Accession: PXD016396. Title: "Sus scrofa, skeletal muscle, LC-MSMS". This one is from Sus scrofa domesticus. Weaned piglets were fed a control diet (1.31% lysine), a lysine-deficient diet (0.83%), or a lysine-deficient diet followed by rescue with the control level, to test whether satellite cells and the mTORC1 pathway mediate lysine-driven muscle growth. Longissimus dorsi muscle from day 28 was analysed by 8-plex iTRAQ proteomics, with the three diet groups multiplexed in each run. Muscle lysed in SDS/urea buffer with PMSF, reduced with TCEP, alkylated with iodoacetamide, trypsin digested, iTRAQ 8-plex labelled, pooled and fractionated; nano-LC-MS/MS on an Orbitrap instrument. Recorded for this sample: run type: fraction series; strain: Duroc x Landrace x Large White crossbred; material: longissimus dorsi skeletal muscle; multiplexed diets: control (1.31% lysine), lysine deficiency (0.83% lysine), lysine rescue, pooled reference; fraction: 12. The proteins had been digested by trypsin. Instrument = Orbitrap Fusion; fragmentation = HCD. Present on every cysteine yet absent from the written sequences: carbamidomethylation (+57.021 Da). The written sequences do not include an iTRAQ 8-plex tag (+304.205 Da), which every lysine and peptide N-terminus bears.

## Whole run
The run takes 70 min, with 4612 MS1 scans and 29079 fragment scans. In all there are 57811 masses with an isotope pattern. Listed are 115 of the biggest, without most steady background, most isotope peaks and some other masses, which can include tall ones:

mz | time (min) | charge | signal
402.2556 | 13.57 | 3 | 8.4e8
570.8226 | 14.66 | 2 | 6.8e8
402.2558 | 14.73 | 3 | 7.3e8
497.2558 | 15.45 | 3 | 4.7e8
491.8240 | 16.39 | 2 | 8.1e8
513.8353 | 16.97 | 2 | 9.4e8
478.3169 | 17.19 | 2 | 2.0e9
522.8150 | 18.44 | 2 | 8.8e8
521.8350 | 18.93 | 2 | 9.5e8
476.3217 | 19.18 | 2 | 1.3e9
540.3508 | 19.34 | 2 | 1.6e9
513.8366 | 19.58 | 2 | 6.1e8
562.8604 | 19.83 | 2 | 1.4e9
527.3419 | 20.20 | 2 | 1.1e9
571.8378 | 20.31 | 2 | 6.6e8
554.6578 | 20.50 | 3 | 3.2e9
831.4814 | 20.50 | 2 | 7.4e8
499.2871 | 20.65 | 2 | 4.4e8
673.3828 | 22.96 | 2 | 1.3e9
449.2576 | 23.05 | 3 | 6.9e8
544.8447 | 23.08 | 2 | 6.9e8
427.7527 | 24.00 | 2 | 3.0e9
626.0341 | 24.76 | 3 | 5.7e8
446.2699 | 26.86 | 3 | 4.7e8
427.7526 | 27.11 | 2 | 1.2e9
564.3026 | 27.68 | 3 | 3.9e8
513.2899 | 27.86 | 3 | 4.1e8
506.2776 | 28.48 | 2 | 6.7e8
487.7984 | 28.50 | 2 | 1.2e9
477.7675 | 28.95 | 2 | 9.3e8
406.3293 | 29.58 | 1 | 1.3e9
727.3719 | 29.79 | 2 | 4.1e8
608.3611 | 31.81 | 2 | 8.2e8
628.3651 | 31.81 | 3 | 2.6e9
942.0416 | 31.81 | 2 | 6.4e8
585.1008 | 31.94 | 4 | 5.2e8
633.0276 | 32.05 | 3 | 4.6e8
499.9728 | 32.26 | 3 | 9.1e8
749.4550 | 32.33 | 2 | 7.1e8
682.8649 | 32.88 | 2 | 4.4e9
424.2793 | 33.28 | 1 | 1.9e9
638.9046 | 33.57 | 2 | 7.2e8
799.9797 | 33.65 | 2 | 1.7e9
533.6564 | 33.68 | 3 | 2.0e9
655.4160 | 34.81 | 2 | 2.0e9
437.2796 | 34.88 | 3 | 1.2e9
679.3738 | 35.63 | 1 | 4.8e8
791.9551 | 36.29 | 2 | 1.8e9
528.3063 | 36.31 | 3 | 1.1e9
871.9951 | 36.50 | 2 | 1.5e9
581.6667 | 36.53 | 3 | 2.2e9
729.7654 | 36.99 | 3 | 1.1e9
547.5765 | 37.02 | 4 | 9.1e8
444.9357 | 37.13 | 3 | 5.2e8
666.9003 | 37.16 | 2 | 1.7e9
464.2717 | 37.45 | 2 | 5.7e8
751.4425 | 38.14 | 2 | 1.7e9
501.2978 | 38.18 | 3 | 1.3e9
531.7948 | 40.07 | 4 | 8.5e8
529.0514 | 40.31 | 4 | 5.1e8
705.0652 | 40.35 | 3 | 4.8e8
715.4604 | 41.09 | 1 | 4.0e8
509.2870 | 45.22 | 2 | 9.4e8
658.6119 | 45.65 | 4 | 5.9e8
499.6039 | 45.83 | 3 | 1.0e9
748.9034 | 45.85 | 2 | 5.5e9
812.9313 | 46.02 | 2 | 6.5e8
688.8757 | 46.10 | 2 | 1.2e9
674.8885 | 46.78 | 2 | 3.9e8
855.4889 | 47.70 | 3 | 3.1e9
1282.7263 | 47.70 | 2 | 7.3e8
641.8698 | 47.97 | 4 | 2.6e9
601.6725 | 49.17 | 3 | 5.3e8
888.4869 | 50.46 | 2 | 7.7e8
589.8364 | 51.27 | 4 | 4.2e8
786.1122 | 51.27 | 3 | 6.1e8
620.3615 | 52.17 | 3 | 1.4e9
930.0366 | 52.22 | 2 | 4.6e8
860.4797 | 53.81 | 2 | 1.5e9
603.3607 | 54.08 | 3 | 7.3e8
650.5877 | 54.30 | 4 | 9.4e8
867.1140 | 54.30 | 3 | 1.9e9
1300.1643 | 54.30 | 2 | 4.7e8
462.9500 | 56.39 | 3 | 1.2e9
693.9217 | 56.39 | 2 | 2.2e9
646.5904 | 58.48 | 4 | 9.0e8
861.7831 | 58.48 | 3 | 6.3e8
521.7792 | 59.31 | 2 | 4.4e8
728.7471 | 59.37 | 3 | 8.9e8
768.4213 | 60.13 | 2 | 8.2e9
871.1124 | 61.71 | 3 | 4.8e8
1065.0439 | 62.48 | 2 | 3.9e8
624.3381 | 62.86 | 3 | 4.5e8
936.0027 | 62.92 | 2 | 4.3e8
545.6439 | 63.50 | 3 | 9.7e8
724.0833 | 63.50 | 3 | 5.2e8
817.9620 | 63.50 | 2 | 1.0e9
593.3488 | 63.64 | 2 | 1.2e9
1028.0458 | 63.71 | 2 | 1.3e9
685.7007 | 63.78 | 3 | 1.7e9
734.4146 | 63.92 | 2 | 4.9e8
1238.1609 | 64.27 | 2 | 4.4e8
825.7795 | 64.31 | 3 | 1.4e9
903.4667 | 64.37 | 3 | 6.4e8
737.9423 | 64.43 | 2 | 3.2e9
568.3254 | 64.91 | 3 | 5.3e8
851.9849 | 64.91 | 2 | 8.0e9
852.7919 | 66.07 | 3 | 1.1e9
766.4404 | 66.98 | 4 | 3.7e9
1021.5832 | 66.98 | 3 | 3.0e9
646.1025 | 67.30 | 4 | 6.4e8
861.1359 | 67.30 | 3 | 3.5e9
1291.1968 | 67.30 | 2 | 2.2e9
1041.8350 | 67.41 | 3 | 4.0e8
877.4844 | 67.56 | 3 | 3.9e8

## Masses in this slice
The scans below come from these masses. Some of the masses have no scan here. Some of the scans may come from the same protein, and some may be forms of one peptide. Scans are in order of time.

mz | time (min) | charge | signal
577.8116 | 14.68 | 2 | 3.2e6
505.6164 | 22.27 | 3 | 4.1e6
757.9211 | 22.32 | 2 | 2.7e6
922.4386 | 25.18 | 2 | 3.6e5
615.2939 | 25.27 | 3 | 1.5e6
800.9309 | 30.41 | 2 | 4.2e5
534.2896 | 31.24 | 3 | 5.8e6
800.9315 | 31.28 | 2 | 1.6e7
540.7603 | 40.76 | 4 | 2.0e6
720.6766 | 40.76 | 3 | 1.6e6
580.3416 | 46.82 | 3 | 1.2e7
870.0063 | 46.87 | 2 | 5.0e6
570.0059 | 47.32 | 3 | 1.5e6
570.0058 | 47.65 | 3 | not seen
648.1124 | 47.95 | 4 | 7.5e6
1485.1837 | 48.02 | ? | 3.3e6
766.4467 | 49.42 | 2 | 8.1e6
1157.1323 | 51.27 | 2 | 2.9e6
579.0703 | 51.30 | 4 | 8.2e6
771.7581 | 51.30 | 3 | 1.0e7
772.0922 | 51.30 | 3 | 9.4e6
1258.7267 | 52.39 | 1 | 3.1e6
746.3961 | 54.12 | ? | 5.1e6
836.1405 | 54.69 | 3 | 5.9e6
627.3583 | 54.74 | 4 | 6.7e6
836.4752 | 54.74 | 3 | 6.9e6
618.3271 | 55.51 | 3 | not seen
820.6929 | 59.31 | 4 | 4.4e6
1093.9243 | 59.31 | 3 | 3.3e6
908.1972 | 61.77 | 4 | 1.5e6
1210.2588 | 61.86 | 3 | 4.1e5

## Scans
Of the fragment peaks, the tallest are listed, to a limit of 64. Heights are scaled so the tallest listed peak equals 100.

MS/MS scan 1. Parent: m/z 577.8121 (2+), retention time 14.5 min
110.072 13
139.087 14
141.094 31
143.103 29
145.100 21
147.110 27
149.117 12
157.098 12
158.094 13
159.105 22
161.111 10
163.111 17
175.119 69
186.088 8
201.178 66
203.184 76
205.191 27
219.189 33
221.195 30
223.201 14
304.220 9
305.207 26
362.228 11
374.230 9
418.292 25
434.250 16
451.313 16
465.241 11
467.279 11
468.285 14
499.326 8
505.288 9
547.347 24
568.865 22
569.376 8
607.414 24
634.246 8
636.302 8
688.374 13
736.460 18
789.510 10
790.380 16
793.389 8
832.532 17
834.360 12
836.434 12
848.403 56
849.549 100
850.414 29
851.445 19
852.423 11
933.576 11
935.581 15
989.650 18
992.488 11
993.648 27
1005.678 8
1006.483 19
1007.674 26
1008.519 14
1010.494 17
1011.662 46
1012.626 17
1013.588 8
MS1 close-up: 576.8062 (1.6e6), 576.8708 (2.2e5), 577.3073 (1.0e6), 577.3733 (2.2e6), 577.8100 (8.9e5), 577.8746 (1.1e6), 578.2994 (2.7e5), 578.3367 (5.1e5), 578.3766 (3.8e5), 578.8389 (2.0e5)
Assigned peaks: no assignments
Top hit: unidentified

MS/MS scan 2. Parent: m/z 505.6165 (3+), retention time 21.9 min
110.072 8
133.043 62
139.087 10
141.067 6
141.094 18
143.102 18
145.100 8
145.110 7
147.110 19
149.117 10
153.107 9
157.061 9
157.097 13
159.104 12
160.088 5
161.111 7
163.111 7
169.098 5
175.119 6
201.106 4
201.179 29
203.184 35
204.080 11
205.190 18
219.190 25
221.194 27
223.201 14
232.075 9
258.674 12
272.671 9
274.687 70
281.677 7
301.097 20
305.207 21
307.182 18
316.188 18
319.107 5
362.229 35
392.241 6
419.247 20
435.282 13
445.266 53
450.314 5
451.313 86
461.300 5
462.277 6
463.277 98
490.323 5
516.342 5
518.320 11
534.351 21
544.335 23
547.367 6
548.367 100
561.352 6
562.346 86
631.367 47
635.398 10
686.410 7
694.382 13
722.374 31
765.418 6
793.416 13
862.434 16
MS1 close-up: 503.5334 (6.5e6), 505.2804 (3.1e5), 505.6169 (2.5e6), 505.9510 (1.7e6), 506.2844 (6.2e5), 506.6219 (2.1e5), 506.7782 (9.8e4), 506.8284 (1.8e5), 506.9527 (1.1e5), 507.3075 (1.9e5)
Assigned peaks: 451.313 = y(1); 548.367 = y(2); 274.687 = y(2)++; 635.398 = y(3); 362.229 = b(1); 463.277 = b(2); 562.346 = b(3); 722.374 = b(4); 793.416 = b(5); 445.266 = b(2)-H2O; 544.335 = b(3)-H2O; 862.434 = b(6)-H2O; 435.282 = a(2); 534.351 = a(3); 694.382 = a(4); 765.418 = a(5); 204.080 = internal CA-CO; 232.075 = internal CA; 319.107 = internal CAS; 133.043 = imm C(cam); 305.207 = tag ion
Top hit: GTVCASSPK, 99%
From: non-specific serine/threonine protein kinase (A0A8D1NFF7)

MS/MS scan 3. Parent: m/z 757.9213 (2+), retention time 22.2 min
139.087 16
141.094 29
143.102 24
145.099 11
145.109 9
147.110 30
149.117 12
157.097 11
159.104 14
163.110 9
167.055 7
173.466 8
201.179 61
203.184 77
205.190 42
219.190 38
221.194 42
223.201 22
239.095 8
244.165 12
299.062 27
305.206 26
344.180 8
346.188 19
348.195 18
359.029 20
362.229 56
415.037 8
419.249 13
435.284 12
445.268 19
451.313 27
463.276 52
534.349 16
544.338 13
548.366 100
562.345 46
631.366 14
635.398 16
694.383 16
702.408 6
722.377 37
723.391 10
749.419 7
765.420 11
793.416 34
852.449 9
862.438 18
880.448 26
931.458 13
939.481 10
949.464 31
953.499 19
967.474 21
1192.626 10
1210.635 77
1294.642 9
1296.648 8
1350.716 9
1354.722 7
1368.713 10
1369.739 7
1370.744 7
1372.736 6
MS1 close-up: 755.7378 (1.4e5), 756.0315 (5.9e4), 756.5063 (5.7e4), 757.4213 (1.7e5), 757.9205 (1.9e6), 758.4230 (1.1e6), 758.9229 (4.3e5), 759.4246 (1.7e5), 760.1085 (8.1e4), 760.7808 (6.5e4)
Same neutral mass as scan 2, at another charge and at about the same time. Recurring here: that scan's b(1), b(2), b(3), b(4), b(5), y(1), y(2) and y(3).
Assigned peaks: 451.313 = y(1); 548.366 = y(2); 635.398 = y(3); 953.499 = y(6); 362.229 = b(1); 463.276 = b(2); 562.345 = b(3); 722.377 = b(4); 793.416 = b(5); 880.448 = b(6); 967.474 = b(7); 445.268 = b(2)-H2O; 544.338 = b(3)-H2O; 862.438 = b(6)-H2O; 949.464 = b(7)-H2O; 435.284 = a(2); 534.349 = a(3); 694.383 = a(4); 765.420 = a(5); 852.449 = a(6); 939.481 = a(7); 749.419 = p-NH3++
Top hit: GTVCASSPK, 99%
From: non-specific serine/threonine protein kinase (A0A8D1NFF7)

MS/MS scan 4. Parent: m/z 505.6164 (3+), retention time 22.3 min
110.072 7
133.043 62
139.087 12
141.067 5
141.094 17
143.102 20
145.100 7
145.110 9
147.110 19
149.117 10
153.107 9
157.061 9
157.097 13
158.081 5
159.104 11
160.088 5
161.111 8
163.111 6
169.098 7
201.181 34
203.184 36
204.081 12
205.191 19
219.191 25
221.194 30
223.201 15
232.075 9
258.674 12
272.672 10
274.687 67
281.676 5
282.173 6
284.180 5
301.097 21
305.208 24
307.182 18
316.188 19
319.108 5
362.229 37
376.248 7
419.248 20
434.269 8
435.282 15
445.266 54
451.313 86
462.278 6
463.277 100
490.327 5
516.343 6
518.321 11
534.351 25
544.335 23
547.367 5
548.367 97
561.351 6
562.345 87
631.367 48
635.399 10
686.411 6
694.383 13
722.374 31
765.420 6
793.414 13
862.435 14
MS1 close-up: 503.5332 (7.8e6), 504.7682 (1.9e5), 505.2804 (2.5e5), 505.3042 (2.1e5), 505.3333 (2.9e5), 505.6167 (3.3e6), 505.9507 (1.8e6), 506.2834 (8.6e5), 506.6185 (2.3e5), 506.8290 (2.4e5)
The same precursor as scan 2 and at about the same time. Shared peaks include scan 2's b(2), b(3), b(4), b(5), y(1), y(2), y(2)++ and y(3).
Assigned peaks: 451.313 = y(1); 548.367 = y(2); 274.687 = y(2)++; 635.399 = y(3); 362.229 = b(1); 463.277 = b(2); 562.345 = b(3); 722.374 = b(4); 793.414 = b(5); 445.266 = b(2)-H2O; 544.335 = b(3)-H2O; 862.435 = b(6)-H2O; 435.282 = a(2); 534.351 = a(3); 694.383 = a(4); 765.420 = a(5); 133.043 = imm C(cam); 305.208 = tag ion
Top hit: GTVCASSPK, 99%
From: non-specific serine/threonine protein kinase (A0A8D1NFF7)

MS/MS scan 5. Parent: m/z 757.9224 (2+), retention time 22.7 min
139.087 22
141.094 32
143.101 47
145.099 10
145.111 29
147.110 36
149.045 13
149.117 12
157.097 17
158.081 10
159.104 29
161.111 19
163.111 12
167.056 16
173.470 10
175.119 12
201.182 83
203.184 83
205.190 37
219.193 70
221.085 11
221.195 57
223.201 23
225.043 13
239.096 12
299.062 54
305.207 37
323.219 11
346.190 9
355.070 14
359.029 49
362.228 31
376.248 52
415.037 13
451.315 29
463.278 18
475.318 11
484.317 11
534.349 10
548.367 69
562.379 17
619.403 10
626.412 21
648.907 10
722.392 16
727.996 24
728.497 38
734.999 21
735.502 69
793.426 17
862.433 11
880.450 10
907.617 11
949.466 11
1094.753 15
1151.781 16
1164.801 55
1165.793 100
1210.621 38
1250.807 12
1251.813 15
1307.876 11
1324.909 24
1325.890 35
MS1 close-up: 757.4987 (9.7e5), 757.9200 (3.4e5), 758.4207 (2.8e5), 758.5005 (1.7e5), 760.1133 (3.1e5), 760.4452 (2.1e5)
The same precursor as scan 3 and at about the same time. Shared peaks include scan 3's b(1), b(2), b(4), b(5), b(6), y(1) and y(2).
Assigned peaks: 451.315 = y(1); 548.367 = y(2); 362.228 = b(1); 463.278 = b(2); 722.392 = b(4); 793.426 = b(5); 880.450 = b(6); 862.433 = b(6)-H2O; 949.466 = b(7)-H2O; 534.349 = a(3)
Top hit: GTVCASSPK, 90%
From: non-specific serine/threonine protein kinase (A0A8D1NFF7)

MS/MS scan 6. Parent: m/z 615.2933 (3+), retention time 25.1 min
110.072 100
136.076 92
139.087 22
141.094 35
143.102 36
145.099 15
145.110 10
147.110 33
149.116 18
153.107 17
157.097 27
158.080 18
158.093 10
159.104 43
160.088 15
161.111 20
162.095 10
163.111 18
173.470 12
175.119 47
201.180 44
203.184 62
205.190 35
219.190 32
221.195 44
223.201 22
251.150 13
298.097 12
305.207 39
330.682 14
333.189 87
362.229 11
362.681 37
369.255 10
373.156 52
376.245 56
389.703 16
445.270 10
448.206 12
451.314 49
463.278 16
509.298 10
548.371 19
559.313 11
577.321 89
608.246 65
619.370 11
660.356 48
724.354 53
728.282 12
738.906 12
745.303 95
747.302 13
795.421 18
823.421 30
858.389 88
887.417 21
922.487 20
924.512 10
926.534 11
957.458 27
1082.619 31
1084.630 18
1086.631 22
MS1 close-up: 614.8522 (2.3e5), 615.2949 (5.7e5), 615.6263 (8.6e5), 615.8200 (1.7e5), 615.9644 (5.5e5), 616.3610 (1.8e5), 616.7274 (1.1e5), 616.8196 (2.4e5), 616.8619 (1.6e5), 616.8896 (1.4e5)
Assigned peaks: 175.119 = y(1); 333.189 = y(3); 448.206 = y(4); 608.246 = y(5); 745.303 = y(6); 373.156 = y(6)++; 858.389 = y(7); 957.458 = y(8); 376.245 = b(1); 463.278 = b(2); 577.321 = b(3); 724.354 = b(4); 887.417 = b(5); 158.093 = y(1)-NH3; 728.282 = y(6)-NH3; 445.270 = b(2)-H2O; 559.313 = b(3)-H2O; 660.356 = b(4)-CH4SO; 823.421 = b(5)-CH4SO; 922.487 = b(6)-CH4SO; 251.150 = internal IH; 298.097 = internal HC; 110.072 = imm H; 136.076 = imm Y
Top hit: ASNM[Oxidation]YVIHCDGTR, 99%
From: non-specific serine/threonine protein kinase (A0A8D1NFF7)

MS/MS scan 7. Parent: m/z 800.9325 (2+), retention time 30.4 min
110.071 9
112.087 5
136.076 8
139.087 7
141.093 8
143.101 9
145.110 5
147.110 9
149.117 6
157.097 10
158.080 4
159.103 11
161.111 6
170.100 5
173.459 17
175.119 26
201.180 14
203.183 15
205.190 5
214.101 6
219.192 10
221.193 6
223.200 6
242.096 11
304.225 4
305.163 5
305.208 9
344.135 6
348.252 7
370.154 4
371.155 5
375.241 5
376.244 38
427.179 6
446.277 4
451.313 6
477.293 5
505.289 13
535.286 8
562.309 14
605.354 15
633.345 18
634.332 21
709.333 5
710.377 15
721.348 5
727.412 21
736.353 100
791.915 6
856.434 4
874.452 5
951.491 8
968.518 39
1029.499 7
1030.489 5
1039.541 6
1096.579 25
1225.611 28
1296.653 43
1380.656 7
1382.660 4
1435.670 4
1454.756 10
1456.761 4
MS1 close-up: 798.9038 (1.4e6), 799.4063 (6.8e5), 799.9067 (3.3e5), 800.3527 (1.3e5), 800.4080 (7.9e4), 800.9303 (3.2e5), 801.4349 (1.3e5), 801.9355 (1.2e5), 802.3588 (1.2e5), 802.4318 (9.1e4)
Assigned peaks: 175.119 = y(1); 446.277 = y(4); 727.412 = y(7); 968.518 = y(10); 1039.541 = y(11); 1096.579 = y(12); 1225.611 = y(13); 376.244 = b(1); 505.289 = b(2); 562.309 = b(3); 633.345 = b(4); 874.452 = b(7); 710.377 = y(7)-NH3; 951.491 = y(10)-NH3; 856.434 = b(7)-H2O; 348.252 = a(1); 477.293 = a(2); 605.354 = a(4); 791.915 = p-H2O++; 112.087 = imm R-NH3
Top hit: AEGAPGSPPSIGTR, 99%
From: non-specific serine/threonine protein kinase (A0A8D1NFF7)

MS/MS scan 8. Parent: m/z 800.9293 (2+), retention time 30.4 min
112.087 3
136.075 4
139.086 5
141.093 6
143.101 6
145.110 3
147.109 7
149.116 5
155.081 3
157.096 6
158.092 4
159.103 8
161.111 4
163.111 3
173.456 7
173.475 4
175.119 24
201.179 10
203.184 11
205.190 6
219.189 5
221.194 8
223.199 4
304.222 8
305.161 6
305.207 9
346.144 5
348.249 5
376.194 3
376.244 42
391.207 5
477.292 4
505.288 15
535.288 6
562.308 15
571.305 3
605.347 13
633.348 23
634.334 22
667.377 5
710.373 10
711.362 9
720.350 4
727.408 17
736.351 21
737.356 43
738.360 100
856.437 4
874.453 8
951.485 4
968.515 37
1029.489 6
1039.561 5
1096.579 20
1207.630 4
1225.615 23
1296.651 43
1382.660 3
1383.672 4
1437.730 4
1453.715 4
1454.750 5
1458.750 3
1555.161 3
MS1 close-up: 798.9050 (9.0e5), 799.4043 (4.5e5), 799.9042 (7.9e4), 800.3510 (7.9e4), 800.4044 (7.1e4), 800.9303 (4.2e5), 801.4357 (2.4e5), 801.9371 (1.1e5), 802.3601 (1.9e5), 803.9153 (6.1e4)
Same precursor as scan 7 and at about the same time. The peaks in common include that scan's b(4), b(7), y(1), y(7), y(10), y(11), y(12) and y(13).
Assigned peaks: 175.119 = y(1); 727.408 = y(7); 968.515 = y(10); 1039.561 = y(11); 1096.579 = y(12); 1225.615 = y(13); 376.244 = b(1); 505.288 = b(2); 562.308 = b(3); 633.348 = b(4); 874.453 = b(7); 158.092 = y(1)-NH3; 710.373 = y(7)-NH3; 951.485 = y(10)-NH3; 1207.630 = y(13)-H2O; 856.437 = b(7)-H2O; 348.249 = a(1); 477.292 = a(2); 112.087 = imm R-NH3
Top hit: AEGAPGSPPSIGTR, 90%
From: non-specific serine/threonine protein kinase (A0A8D1NFF7)

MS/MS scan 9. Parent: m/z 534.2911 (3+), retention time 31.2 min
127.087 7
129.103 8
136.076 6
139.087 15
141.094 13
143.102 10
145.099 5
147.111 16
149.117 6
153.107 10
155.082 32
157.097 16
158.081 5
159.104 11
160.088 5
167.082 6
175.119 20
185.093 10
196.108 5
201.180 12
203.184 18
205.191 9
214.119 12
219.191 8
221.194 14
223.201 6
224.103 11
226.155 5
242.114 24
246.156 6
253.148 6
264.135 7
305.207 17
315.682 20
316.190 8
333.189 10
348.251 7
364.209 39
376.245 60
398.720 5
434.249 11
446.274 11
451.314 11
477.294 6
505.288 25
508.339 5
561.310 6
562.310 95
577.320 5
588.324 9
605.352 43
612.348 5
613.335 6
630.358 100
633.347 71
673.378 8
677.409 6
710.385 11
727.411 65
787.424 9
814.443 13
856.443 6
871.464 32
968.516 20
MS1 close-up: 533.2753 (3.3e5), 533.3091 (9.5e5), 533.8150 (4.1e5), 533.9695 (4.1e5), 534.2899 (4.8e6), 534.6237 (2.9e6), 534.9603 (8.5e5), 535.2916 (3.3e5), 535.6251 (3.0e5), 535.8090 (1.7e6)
The same neutral mass as scan 7, at another charge. Shared peaks include that scan's b(2), b(3), b(4), y(1), y(4), y(7) and y(10).
Assigned peaks: 175.119 = y(1); 333.189 = y(3); 446.274 = y(4); 630.358 = y(6); 315.682 = y(6)++; 727.411 = y(7); 364.209 = y(7)++; 814.443 = y(8); 871.464 = y(9); 968.516 = y(10); 505.288 = b(2); 562.310 = b(3); 633.347 = b(4); 787.424 = b(6); 612.348 = y(6)-H2O; 613.335 = y(6)-NH3; 710.385 = y(7)-NH3; 398.720 = y(8)-H2O++; 856.443 = b(7)-H2O; 348.251 = a(1); 477.294 = a(2); 605.352 = a(4); 127.087 = internal PG-CO; 155.082 = internal PG; 157.097 = internal SP-CO; 167.082 = internal SP-H2O; 185.093 = internal SP; 224.103 = internal PGS-H2O; 242.114 = internal PGS
Top hit: AEGAPGSPPSIGTR, 99%
From: non-specific serine/threonine protein kinase (A0A8D1NFF7)

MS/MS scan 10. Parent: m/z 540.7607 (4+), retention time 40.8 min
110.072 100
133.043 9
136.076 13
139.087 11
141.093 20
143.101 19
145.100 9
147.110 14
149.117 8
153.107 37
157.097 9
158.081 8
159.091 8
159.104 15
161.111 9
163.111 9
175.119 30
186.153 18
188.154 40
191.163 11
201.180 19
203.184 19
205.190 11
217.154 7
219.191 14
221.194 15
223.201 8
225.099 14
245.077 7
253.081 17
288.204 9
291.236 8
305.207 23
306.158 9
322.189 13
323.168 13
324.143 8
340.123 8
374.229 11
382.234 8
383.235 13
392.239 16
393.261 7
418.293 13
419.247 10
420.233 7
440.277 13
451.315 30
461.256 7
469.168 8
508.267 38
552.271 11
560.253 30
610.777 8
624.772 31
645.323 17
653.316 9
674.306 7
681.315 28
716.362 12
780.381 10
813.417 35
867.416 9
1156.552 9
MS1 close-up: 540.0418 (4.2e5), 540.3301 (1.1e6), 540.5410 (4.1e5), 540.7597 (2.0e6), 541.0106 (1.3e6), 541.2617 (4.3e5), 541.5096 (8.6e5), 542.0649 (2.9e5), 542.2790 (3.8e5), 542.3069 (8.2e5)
Assigned peaks: 175.119 = y(1); 322.189 = y(2); 508.267 = y(3); 645.323 = y(4); 323.168 = y(4)++; 716.362 = y(5); 813.417 = y(6); 1156.552 = y(9); 392.239 = b(1); 552.271 = b(2); 681.315 = b(3); 780.381 = b(4); 867.416 = b(5); 560.253 = b(7)++; 624.772 = b(8)++; 674.306 = b(9)++; 653.316 = a(3); 225.099 = internal SH; 245.077 = internal DE; 306.158 = internal PAH; 324.143 = internal HW; 340.123 = internal SHD; 469.168 = internal SHDE; 110.072 = imm H; 133.043 = imm C(cam); 159.091 = imm W
Top hit: SCEVSHDEVPAHWFR, 99%
From: non-specific serine/threonine protein kinase (A0A8D1NFF7)

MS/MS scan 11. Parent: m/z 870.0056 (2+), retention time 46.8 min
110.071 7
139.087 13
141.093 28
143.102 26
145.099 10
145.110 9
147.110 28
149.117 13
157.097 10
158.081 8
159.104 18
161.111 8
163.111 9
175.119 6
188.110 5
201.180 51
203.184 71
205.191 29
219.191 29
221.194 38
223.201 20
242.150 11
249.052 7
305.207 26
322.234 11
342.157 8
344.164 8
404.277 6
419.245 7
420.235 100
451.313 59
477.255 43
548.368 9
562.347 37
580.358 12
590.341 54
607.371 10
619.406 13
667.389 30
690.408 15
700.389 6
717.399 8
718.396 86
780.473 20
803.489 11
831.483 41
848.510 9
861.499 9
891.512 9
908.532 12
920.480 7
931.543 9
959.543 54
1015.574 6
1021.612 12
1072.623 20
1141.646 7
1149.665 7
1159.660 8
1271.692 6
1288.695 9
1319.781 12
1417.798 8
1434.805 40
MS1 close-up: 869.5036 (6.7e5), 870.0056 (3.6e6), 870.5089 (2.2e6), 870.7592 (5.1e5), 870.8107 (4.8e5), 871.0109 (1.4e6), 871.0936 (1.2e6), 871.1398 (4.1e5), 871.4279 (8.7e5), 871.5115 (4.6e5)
Assigned peaks: 451.313 = y(1); 580.358 = y(2); 667.389 = y(3); 780.473 = y(4); 908.532 = y(5); 1021.612 = y(6); 1149.665 = y(7); 1319.781 = y(9); 420.235 = b(1); 477.255 = b(2); 590.341 = b(3); 718.396 = b(4); 831.483 = b(5); 959.543 = b(6); 1072.623 = b(7); 1159.660 = b(8); 1288.695 = b(9); 891.512 = y(5)-NH3; 700.389 = b(4)-H2O; 1141.646 = b(8)-H2O; 562.347 = a(3); 690.408 = a(4); 803.489 = a(5); 931.543 = a(6); 861.499 = p-NH3++; 242.150 = internal LQ
Top hit: DGLQLQLSEK, 99%
From: non-specific serine/threonine protein kinase (A0A8D1NFF7)

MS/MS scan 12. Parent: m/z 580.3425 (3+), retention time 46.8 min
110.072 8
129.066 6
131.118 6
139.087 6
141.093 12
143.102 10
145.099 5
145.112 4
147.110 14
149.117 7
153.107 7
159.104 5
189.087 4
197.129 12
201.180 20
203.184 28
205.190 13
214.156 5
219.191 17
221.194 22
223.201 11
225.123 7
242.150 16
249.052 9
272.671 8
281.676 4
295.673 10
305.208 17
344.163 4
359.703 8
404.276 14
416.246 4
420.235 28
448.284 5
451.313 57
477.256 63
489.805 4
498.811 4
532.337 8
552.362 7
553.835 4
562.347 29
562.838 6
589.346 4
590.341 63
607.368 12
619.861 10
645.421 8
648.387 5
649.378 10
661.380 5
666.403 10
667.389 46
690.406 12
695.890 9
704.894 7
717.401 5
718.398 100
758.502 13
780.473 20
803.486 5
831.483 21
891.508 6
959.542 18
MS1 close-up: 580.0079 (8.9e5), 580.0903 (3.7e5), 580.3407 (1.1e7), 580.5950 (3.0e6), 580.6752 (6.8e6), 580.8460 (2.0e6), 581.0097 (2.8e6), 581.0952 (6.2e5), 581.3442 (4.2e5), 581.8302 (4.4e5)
Same neutral mass as scan 11, in a different charge state and at about the same time. Shared peaks include that scan's b(2), b(3), b(4), b(5), b(6), y(1), y(3) and y(4).
Assigned peaks: 451.313 = y(1); 667.389 = y(3); 780.473 = y(4); 420.235 = b(1); 477.256 = b(2); 590.341 = b(3); 718.398 = b(4); 831.483 = b(5); 959.542 = b(6); 281.676 = y(2)-H2O++; 649.378 = y(3)-H2O; 891.508 = y(5)-NH3; 562.347 = a(3); 690.406 = a(4); 803.486 = a(5); 214.156 = internal LQ-CO; 242.150 = internal LQ
Top hit: DGLQLQLSEK, 99%
From: non-specific serine/threonine protein kinase (A0A8D1NFF7)

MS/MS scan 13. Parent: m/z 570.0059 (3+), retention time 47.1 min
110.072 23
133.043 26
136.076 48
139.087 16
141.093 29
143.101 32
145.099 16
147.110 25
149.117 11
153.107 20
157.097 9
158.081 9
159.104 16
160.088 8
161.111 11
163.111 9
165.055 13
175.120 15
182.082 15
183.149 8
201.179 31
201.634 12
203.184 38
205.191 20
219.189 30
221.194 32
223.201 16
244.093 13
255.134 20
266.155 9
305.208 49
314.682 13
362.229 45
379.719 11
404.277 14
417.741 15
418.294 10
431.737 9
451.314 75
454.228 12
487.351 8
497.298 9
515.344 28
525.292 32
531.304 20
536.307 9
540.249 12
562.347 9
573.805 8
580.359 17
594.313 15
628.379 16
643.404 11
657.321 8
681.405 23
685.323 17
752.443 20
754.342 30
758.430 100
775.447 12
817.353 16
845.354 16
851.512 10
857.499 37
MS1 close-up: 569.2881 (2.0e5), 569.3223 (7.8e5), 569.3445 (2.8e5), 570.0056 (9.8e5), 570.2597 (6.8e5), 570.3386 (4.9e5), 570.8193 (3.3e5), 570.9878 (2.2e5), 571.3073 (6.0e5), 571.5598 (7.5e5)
Assigned peaks: 451.314 = y(1); 580.359 = y(2); 681.405 = y(3); 752.443 = y(4); 851.512 = y(5); 515.344 = b(2); 643.404 = b(3); 758.430 = b(4); 857.499 = b(5); 562.347 = y(2)-H2O; 417.741 = y(5)-NH3++; 487.351 = a(2)
Top hit: PLQDVVATEK, 99%
From: a variant or close relative of non-specific serine/threonine protein kinase (A0A8D1NFF7)

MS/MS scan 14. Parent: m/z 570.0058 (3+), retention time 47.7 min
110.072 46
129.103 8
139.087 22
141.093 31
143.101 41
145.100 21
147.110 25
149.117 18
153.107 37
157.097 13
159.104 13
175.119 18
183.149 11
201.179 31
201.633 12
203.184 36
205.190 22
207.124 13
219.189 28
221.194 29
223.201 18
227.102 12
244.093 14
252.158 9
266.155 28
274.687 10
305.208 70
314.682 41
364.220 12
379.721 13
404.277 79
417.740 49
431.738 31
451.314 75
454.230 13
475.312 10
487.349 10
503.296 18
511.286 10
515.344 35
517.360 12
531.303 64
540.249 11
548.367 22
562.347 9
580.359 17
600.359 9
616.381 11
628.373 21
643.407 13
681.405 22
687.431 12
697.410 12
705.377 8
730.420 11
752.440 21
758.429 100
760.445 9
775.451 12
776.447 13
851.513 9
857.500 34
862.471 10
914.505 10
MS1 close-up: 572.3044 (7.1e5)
Same precursor as scan 13. Shared peaks include scan 13's b(3), b(4), b(5), y(1), y(2), y(3), y(4) and y(5).
Assigned peaks: 451.314 = y(1); 580.359 = y(2); 681.405 = y(3); 752.440 = y(4); 851.513 = y(5); 515.344 = b(2); 643.407 = b(3); 758.429 = b(4); 857.500 = b(5); 562.347 = y(2)-H2O; 417.740 = y(5)-NH3++; 487.349 = a(2)
Top hit: PLQDVVATEK, 99%
From: a variant or close relative of non-specific serine/threonine protein kinase (A0A8D1NFF7)

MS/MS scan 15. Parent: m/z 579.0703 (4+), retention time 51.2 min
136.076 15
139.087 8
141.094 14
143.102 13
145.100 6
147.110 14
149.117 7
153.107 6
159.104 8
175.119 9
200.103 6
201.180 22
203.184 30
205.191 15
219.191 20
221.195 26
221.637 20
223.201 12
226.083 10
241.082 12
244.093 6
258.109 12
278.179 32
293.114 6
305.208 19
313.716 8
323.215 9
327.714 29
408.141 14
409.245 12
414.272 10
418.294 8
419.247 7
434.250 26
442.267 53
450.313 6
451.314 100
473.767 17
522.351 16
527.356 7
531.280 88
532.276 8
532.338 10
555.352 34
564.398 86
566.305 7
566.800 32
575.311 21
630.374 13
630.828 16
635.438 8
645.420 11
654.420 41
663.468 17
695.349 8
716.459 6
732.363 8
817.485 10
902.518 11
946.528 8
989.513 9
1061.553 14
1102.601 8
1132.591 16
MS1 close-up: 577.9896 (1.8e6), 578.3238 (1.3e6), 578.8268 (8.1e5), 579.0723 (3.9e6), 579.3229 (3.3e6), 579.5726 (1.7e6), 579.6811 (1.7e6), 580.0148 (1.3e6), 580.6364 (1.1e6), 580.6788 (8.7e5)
Assigned peaks: 451.314 = y(1); 564.398 = y(2); 663.468 = y(3); 442.267 = b(1); 221.637 = b(1)++; 555.352 = b(2); 278.179 = b(2)++; 654.420 = b(3); 327.714 = b(3)++; 817.485 = b(4); 409.245 = b(4)++; 946.528 = b(5); 473.767 = b(5)++; 1061.553 = b(6); 531.280 = b(6)++; 1132.591 = b(7); 566.800 = b(7)++; 630.828 = b(8)++; 695.349 = b(9)++; 414.272 = a(1); 527.356 = a(2); 200.103 = internal AQ; 226.083 = internal EN-H2O; 244.093 = internal EN; 258.109 = internal QE; 293.114 = internal YE; 408.141 = internal YED; 136.076 = imm Y
Top hit: HLVYEDAQENFVLK, 99%
From: non-specific serine/threonine protein kinase (A0A8D1NFF7)

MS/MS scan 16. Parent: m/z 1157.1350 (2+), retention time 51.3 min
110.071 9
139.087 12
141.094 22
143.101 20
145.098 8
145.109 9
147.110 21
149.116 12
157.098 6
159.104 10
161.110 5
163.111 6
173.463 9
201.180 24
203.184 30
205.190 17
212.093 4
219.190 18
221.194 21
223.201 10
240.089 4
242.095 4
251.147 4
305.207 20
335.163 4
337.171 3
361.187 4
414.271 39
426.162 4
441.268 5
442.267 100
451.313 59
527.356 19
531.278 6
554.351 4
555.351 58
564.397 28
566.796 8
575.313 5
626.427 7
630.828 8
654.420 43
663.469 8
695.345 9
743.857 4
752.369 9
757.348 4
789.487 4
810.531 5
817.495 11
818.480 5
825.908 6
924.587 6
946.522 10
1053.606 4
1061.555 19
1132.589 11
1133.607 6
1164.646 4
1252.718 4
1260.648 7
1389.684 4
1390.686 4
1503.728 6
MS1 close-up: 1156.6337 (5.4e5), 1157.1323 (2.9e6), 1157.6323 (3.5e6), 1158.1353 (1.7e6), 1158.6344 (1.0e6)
The same neutral mass as scan 15, in a different charge state and at about the same time. Recurring here: scan 15's b(6), b(7), b(7)++, b(8)++, b(9)++, y(1), y(2) and y(3).
Assigned peaks: 451.313 = y(1); 564.397 = y(2); 663.469 = y(3); 810.531 = y(4); 924.587 = y(5); 1053.606 = y(6); 1252.718 = y(8); 442.267 = b(1); 555.351 = b(2); 654.420 = b(3); 817.495 = b(4); 946.522 = b(5); 1061.555 = b(6); 1132.589 = b(7); 566.796 = b(7)++; 1260.648 = b(8); 630.828 = b(8)++; 1389.684 = b(9); 695.345 = b(9)++; 1503.728 = b(10); 752.369 = b(10)++; 825.908 = b(11)++; 1164.646 = y(7)-NH3; 743.857 = b(10)-NH3++; 414.271 = a(1); 527.356 = a(2); 626.427 = a(3); 789.487 = a(4); 361.187 = internal NFV; 110.071 = imm H; 1390.686 = b(9) M+1
Top hit: HLVYEDAQENFVLK, 99%
From: non-specific serine/threonine protein kinase (A0A8D1NFF7)

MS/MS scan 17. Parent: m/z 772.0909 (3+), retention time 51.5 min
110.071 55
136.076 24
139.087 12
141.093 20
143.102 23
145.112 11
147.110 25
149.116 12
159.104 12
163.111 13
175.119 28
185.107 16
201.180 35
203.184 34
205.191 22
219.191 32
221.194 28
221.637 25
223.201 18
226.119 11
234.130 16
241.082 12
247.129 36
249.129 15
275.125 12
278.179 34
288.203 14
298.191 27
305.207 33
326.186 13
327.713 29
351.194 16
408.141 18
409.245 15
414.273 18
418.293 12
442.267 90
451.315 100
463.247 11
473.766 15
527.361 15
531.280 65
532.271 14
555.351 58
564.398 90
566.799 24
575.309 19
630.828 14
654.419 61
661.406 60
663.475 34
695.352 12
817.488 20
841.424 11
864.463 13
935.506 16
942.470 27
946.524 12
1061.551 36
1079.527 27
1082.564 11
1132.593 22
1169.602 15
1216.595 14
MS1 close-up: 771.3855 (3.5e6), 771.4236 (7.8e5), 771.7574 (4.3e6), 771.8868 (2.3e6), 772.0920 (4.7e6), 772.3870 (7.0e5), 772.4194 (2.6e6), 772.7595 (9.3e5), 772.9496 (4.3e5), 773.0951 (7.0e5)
Assigned peaks: 451.315 = y(1); 564.398 = y(2); 663.475 = y(3); 442.267 = b(1); 221.637 = b(1)++; 555.351 = b(2); 278.179 = b(2)++; 654.419 = b(3); 327.713 = b(3)++; 817.488 = b(4); 409.245 = b(4)++; 946.524 = b(5); 473.766 = b(5)++; 1061.551 = b(6); 531.280 = b(6)++; 1132.593 = b(7); 566.799 = b(7)++; 630.828 = b(8)++; 695.352 = b(9)++; 414.273 = a(1); 527.361 = a(2); 408.141 = internal YED; 110.071 = imm H; 136.076 = imm Y
Top hit: HLVYEDAQENFVLK isolated at M+1, 95%; or HLVYEDAQEN[Deamidated]FVLK, 5%
Either deamidation, or the instrument picked a heavier isotope.
From: non-specific serine/threonine protein kinase (A0A8D1NFF7)

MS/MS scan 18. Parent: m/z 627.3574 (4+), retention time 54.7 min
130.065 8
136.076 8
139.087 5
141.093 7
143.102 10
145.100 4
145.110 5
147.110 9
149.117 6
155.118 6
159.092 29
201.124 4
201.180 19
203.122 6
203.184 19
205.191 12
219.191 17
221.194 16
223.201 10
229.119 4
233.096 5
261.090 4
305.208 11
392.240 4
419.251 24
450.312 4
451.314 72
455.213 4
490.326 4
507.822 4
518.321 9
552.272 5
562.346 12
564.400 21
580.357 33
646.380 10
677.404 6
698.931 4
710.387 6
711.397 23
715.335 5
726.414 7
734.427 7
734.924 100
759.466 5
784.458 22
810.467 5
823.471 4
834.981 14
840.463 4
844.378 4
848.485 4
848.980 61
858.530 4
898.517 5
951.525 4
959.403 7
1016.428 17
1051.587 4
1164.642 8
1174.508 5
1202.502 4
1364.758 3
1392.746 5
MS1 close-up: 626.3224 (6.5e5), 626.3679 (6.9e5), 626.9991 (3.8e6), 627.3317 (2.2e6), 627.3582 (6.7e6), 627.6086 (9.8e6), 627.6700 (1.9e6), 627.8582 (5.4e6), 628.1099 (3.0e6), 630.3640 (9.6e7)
Assigned peaks: 451.314 = y(1); 580.357 = y(2); 711.397 = y(3); 810.467 = y(4); 419.251 = b(1); 518.321 = b(2); 646.380 = b(3); 759.466 = b(4); 858.530 = b(5); 507.822 = b(6)++; 677.404 = b(9)++; 734.924 = b(10)++; 784.458 = b(11)++; 848.980 = b(12)++; 898.517 = b(13)++; 562.346 = y(2)-H2O; 726.414 = b(10)-NH3++; 840.463 = b(12)-NH3++; 490.326 = a(2); 201.124 = internal VE-CO; 229.119 = internal VE; 233.096 = internal ME-CO; 261.090 = internal ME; 455.213 = internal PLED
Top hit: NVQIVRPLEDVEVMEK, 99%
From: non-specific serine/threonine protein kinase (A0A8D1NFF7)

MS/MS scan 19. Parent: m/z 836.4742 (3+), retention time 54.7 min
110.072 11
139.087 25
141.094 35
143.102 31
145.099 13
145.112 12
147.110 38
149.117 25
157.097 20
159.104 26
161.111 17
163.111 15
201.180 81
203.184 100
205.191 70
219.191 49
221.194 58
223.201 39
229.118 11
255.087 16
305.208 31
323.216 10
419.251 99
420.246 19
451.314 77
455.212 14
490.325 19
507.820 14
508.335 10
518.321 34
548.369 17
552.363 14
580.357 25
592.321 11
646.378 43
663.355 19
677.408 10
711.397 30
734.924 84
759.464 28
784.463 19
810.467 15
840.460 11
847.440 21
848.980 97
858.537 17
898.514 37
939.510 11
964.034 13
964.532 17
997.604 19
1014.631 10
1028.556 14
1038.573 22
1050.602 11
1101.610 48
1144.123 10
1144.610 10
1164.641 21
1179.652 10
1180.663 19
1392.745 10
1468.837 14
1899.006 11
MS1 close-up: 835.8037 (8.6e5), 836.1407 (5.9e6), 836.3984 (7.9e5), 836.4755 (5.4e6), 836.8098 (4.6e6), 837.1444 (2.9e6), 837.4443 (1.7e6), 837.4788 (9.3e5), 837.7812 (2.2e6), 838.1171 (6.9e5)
Assigned peaks: 451.314 = y(1); 580.357 = y(2); 711.397 = y(3); 810.467 = y(4); 939.510 = y(5); 1038.573 = y(6); 419.251 = b(1); 518.321 = b(2); 646.378 = b(3); 759.464 = b(4); 858.537 = b(5); 1014.631 = b(6); 507.820 = b(6)++; 677.408 = b(9)++; 1468.837 = b(10); 734.924 = b(10)++; 784.463 = b(11)++; 848.980 = b(12)++; 898.514 = b(13)++; 964.034 = b(14)++; 1028.556 = b(15)++; 997.604 = b(6)-NH3; 840.460 = b(12)-NH3++; 490.325 = a(2); 229.118 = internal VE; 455.212 = internal PLED; 964.532 = b(14)++ M+1
Top hit: NVQIVRPLEDVEVMEK isolated at M+1, 99%
From: non-specific serine/threonine protein kinase (A0A8D1NFF7)

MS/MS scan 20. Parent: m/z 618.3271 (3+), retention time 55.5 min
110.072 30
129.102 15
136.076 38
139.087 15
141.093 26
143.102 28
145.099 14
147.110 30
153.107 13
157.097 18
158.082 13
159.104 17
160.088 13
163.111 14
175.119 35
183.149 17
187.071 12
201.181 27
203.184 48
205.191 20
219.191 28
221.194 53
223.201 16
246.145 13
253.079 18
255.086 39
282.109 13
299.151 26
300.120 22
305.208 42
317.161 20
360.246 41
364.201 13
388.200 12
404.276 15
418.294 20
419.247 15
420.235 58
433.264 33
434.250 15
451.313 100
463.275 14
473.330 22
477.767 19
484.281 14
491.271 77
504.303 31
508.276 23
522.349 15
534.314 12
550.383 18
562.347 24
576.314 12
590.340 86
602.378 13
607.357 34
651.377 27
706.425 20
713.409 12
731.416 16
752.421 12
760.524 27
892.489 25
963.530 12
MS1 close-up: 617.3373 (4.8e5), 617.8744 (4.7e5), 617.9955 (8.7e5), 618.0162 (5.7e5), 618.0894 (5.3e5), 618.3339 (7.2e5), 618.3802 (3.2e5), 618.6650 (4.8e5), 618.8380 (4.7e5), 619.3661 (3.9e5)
Assigned peaks: 175.119 = y(1); 607.357 = y(5); 706.425 = y(6); 892.489 = y(8); 963.530 = y(9); 420.235 = b(1); 491.271 = b(2); 590.340 = b(3); 463.275 = a(2); 562.347 = a(3); 282.109 = internal PSD-H2O; 300.120 = internal PSD
Top hit: DAVPSDAGEVVFSVR isolated at M+1, 99%
From: non-specific serine/threonine protein kinase (A0A8D1NFF7)

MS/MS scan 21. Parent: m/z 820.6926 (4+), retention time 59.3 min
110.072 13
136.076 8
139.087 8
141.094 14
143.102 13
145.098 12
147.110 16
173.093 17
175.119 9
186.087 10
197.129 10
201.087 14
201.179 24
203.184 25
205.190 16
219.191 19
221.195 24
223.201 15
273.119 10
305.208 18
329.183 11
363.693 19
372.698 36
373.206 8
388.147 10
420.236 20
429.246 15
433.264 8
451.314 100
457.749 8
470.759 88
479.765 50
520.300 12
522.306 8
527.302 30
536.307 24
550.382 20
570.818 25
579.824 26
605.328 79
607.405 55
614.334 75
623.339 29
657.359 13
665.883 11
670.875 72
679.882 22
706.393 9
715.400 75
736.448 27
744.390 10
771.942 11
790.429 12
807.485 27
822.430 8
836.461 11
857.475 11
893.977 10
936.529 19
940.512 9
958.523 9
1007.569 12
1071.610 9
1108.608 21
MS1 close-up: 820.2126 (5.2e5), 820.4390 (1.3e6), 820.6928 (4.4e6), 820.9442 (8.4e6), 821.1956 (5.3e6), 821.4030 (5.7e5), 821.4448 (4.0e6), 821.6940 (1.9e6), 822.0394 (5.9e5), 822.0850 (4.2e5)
Assigned peaks: 451.314 = y(1); 550.382 = y(2); 607.405 = y(3); 736.448 = y(4); 807.485 = y(5); 936.529 = y(6); 1007.569 = y(7); 1108.608 = y(8); 433.264 = b(2); 520.300 = b(3); 657.359 = b(4); 329.183 = b(4)++; 744.390 = b(5); 372.698 = b(5)++; 857.475 = b(6); 429.246 = b(6)++; 958.523 = b(7); 479.765 = b(7)++; 1071.610 = b(8); 536.307 = b(8)++; 579.824 = b(9)++; 623.339 = b(10)++; 679.882 = b(11)++; 715.400 = b(12)++; 771.942 = b(13)++; 836.461 = b(14)++; 893.977 = b(15)++; 363.693 = b(5)-H2O++; 420.236 = b(6)-H2O++; 940.512 = b(7)-H2O; 470.759 = b(7)-H2O++; 527.302 = b(8)-H2O++; 570.818 = b(9)-H2O++; 614.334 = b(10)-H2O++; 670.875 = b(11)-H2O++; 706.393 = b(12)-H2O++; 145.098 = internal TA-CO; 173.093 = internal TA; 186.087 = internal GQ; 201.087 = internal AE; 273.119 = internal SGQ; 388.147 = internal DSGQ; 110.072 = imm H
Top hit: GASHSLTISSLALEDSGQITAEAEGVK, 99%
From: non-specific serine/threonine protein kinase (A0A8D1NFF7)

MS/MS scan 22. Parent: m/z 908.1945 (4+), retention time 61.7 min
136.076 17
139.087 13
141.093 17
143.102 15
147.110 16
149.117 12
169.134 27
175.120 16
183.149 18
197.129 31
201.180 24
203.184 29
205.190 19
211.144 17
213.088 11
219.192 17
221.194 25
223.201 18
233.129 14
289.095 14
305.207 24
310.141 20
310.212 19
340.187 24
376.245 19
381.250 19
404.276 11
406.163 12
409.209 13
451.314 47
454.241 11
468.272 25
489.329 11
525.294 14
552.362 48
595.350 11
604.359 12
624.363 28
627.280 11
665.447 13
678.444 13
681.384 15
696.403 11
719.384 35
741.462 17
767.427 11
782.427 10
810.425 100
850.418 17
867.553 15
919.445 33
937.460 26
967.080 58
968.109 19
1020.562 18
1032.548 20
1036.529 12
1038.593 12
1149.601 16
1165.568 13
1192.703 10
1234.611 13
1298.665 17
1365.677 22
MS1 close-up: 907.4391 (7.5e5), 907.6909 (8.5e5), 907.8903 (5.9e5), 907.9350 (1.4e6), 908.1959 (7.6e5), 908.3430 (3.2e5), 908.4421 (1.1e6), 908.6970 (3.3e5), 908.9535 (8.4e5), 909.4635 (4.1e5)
Assigned peaks: 175.120 = y(1); 696.403 = y(5); 767.427 = y(6); 1032.548 = y(8); 1234.611 = y(10); 376.245 = b(1); 489.329 = b(2); 604.359 = b(3); 719.384 = b(4); 850.418 = b(5); 937.460 = b(6); 1036.529 = b(7); 1165.568 = b(8); 340.187 = y(5)-NH3++; 919.445 = b(6)-H2O
Top hit: ALDDMSVEEQGTLALQCEVSDHQAHVVWR isolated at M+2, 85%; or something else, 15%
From: non-specific serine/threonine protein kinase (A0A8D1NFF7)

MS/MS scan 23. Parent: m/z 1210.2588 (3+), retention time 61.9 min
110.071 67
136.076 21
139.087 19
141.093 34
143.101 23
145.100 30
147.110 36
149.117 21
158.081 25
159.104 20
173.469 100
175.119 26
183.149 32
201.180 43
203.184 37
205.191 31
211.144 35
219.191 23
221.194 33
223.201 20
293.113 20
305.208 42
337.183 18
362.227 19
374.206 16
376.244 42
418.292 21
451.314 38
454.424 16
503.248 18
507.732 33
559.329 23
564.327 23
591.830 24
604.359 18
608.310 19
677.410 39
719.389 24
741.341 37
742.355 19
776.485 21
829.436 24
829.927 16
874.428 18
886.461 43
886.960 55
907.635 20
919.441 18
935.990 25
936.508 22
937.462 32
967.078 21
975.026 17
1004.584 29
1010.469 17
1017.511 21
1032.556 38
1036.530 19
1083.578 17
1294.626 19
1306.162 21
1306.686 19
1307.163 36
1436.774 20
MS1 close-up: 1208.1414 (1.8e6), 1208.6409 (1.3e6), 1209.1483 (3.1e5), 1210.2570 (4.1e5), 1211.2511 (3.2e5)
Assigned peaks: 175.119 = y(1); 559.329 = y(4); 1032.556 = y(8); 376.244 = b(1); 604.359 = b(3); 719.389 = b(4); 937.462 = b(6); 1036.530 = b(7); 1294.626 = b(9); 919.441 = b(6)-H2O; 110.071 = imm H
Top hit: ALDDMSVEEQGTLALQCEVSDHQAHVVWR isolated at M+1, 85%; or something else, 15%
From: non-specific serine/threonine protein kinase (A0A8D1NFF7)

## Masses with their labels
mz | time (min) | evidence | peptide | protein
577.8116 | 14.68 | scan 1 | unknown | -
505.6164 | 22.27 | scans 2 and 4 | GTVCASSPK | non-specific serine/threonine protein kinase (A0A8D1NFF7)
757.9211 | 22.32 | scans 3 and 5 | GTVCASSPK | non-specific serine/threonine protein kinase (A0A8D1NFF7)
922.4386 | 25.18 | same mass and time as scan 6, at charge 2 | ASNM[Oxidation]YVIHCDGTR | non-specific serine/threonine protein kinase (A0A8D1NFF7)
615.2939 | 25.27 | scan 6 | ASNM[Oxidation]YVIHCDGTR | non-specific serine/threonine protein kinase (A0A8D1NFF7)
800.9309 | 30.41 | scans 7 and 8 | AEGAPGSPPSIGTR | non-specific serine/threonine protein kinase (A0A8D1NFF7)
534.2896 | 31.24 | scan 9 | AEGAPGSPPSIGTR | non-specific serine/threonine protein kinase (A0A8D1NFF7)
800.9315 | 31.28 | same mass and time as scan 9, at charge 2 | AEGAPGSPPSIGTR | non-specific serine/threonine protein kinase (A0A8D1NFF7)
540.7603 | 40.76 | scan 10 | SCEVSHDEVPAHWFR | non-specific serine/threonine protein kinase (A0A8D1NFF7)
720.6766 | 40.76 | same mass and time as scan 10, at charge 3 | SCEVSHDEVPAHWFR | non-specific serine/threonine protein kinase (A0A8D1NFF7)
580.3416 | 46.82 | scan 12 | DGLQLQLSEK | non-specific serine/threonine protein kinase (A0A8D1NFF7)
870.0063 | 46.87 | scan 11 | DGLQLQLSEK | non-specific serine/threonine protein kinase (A0A8D1NFF7)
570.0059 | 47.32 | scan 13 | PLQDVVATEK | a variant or close relative of non-specific serine/threonine protein kinase (A0A8D1NFF7)
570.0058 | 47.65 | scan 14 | PLQDVVATEK | a variant or close relative of non-specific serine/threonine protein kinase (A0A8D1NFF7)
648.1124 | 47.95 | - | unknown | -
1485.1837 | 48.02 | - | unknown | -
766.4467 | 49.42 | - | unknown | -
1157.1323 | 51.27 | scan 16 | HLVYEDAQENFVLK | non-specific serine/threonine protein kinase (A0A8D1NFF7)
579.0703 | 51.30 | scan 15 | HLVYEDAQENFVLK | non-specific serine/threonine protein kinase (A0A8D1NFF7)
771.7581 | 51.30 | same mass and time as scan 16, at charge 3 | HLVYEDAQENFVLK | non-specific serine/threonine protein kinase (A0A8D1NFF7)
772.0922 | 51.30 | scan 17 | HLVYEDAQENFVLK isolated at M+1 | non-specific serine/threonine protein kinase (A0A8D1NFF7)
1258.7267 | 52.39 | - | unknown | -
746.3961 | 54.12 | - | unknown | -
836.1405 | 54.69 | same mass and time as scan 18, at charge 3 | NVQIVRPLEDVEVMEK | non-specific serine/threonine protein kinase (A0A8D1NFF7)
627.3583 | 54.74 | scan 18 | NVQIVRPLEDVEVMEK | non-specific serine/threonine protein kinase (A0A8D1NFF7)
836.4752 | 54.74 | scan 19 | NVQIVRPLEDVEVMEK isolated at M+1 | non-specific serine/threonine protein kinase (A0A8D1NFF7)
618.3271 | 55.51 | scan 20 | DAVPSDAGEVVFSVR isolated at M+1 | non-specific serine/threonine protein kinase (A0A8D1NFF7)
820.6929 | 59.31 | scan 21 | GASHSLTISSLALEDSGQITAEAEGVK | non-specific serine/threonine protein kinase (A0A8D1NFF7)
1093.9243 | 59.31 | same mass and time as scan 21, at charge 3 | GASHSLTISSLALEDSGQITAEAEGVK | non-specific serine/threonine protein kinase (A0A8D1NFF7)
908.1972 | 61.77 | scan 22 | ALDDMSVEEQGTLALQCEVSDHQAHVVWR isolated at M+2 | non-specific serine/threonine protein kinase (A0A8D1NFF7)
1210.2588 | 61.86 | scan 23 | ALDDMSVEEQGTLALQCEVSDHQAHVVWR isolated at M+1 | non-specific serine/threonine protein kinase (A0A8D1NFF7)

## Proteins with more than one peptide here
- Scans 2, 3, 4, 5, 6, 7, 8, 9, 10, 11, 12, 13, 14, 15, 16, 17, 18, 19, 20, 21, 22 and 23: 11 peptides of non-specific serine/threonine protein kinase (A0A8D1NFF7) or of its close relatives.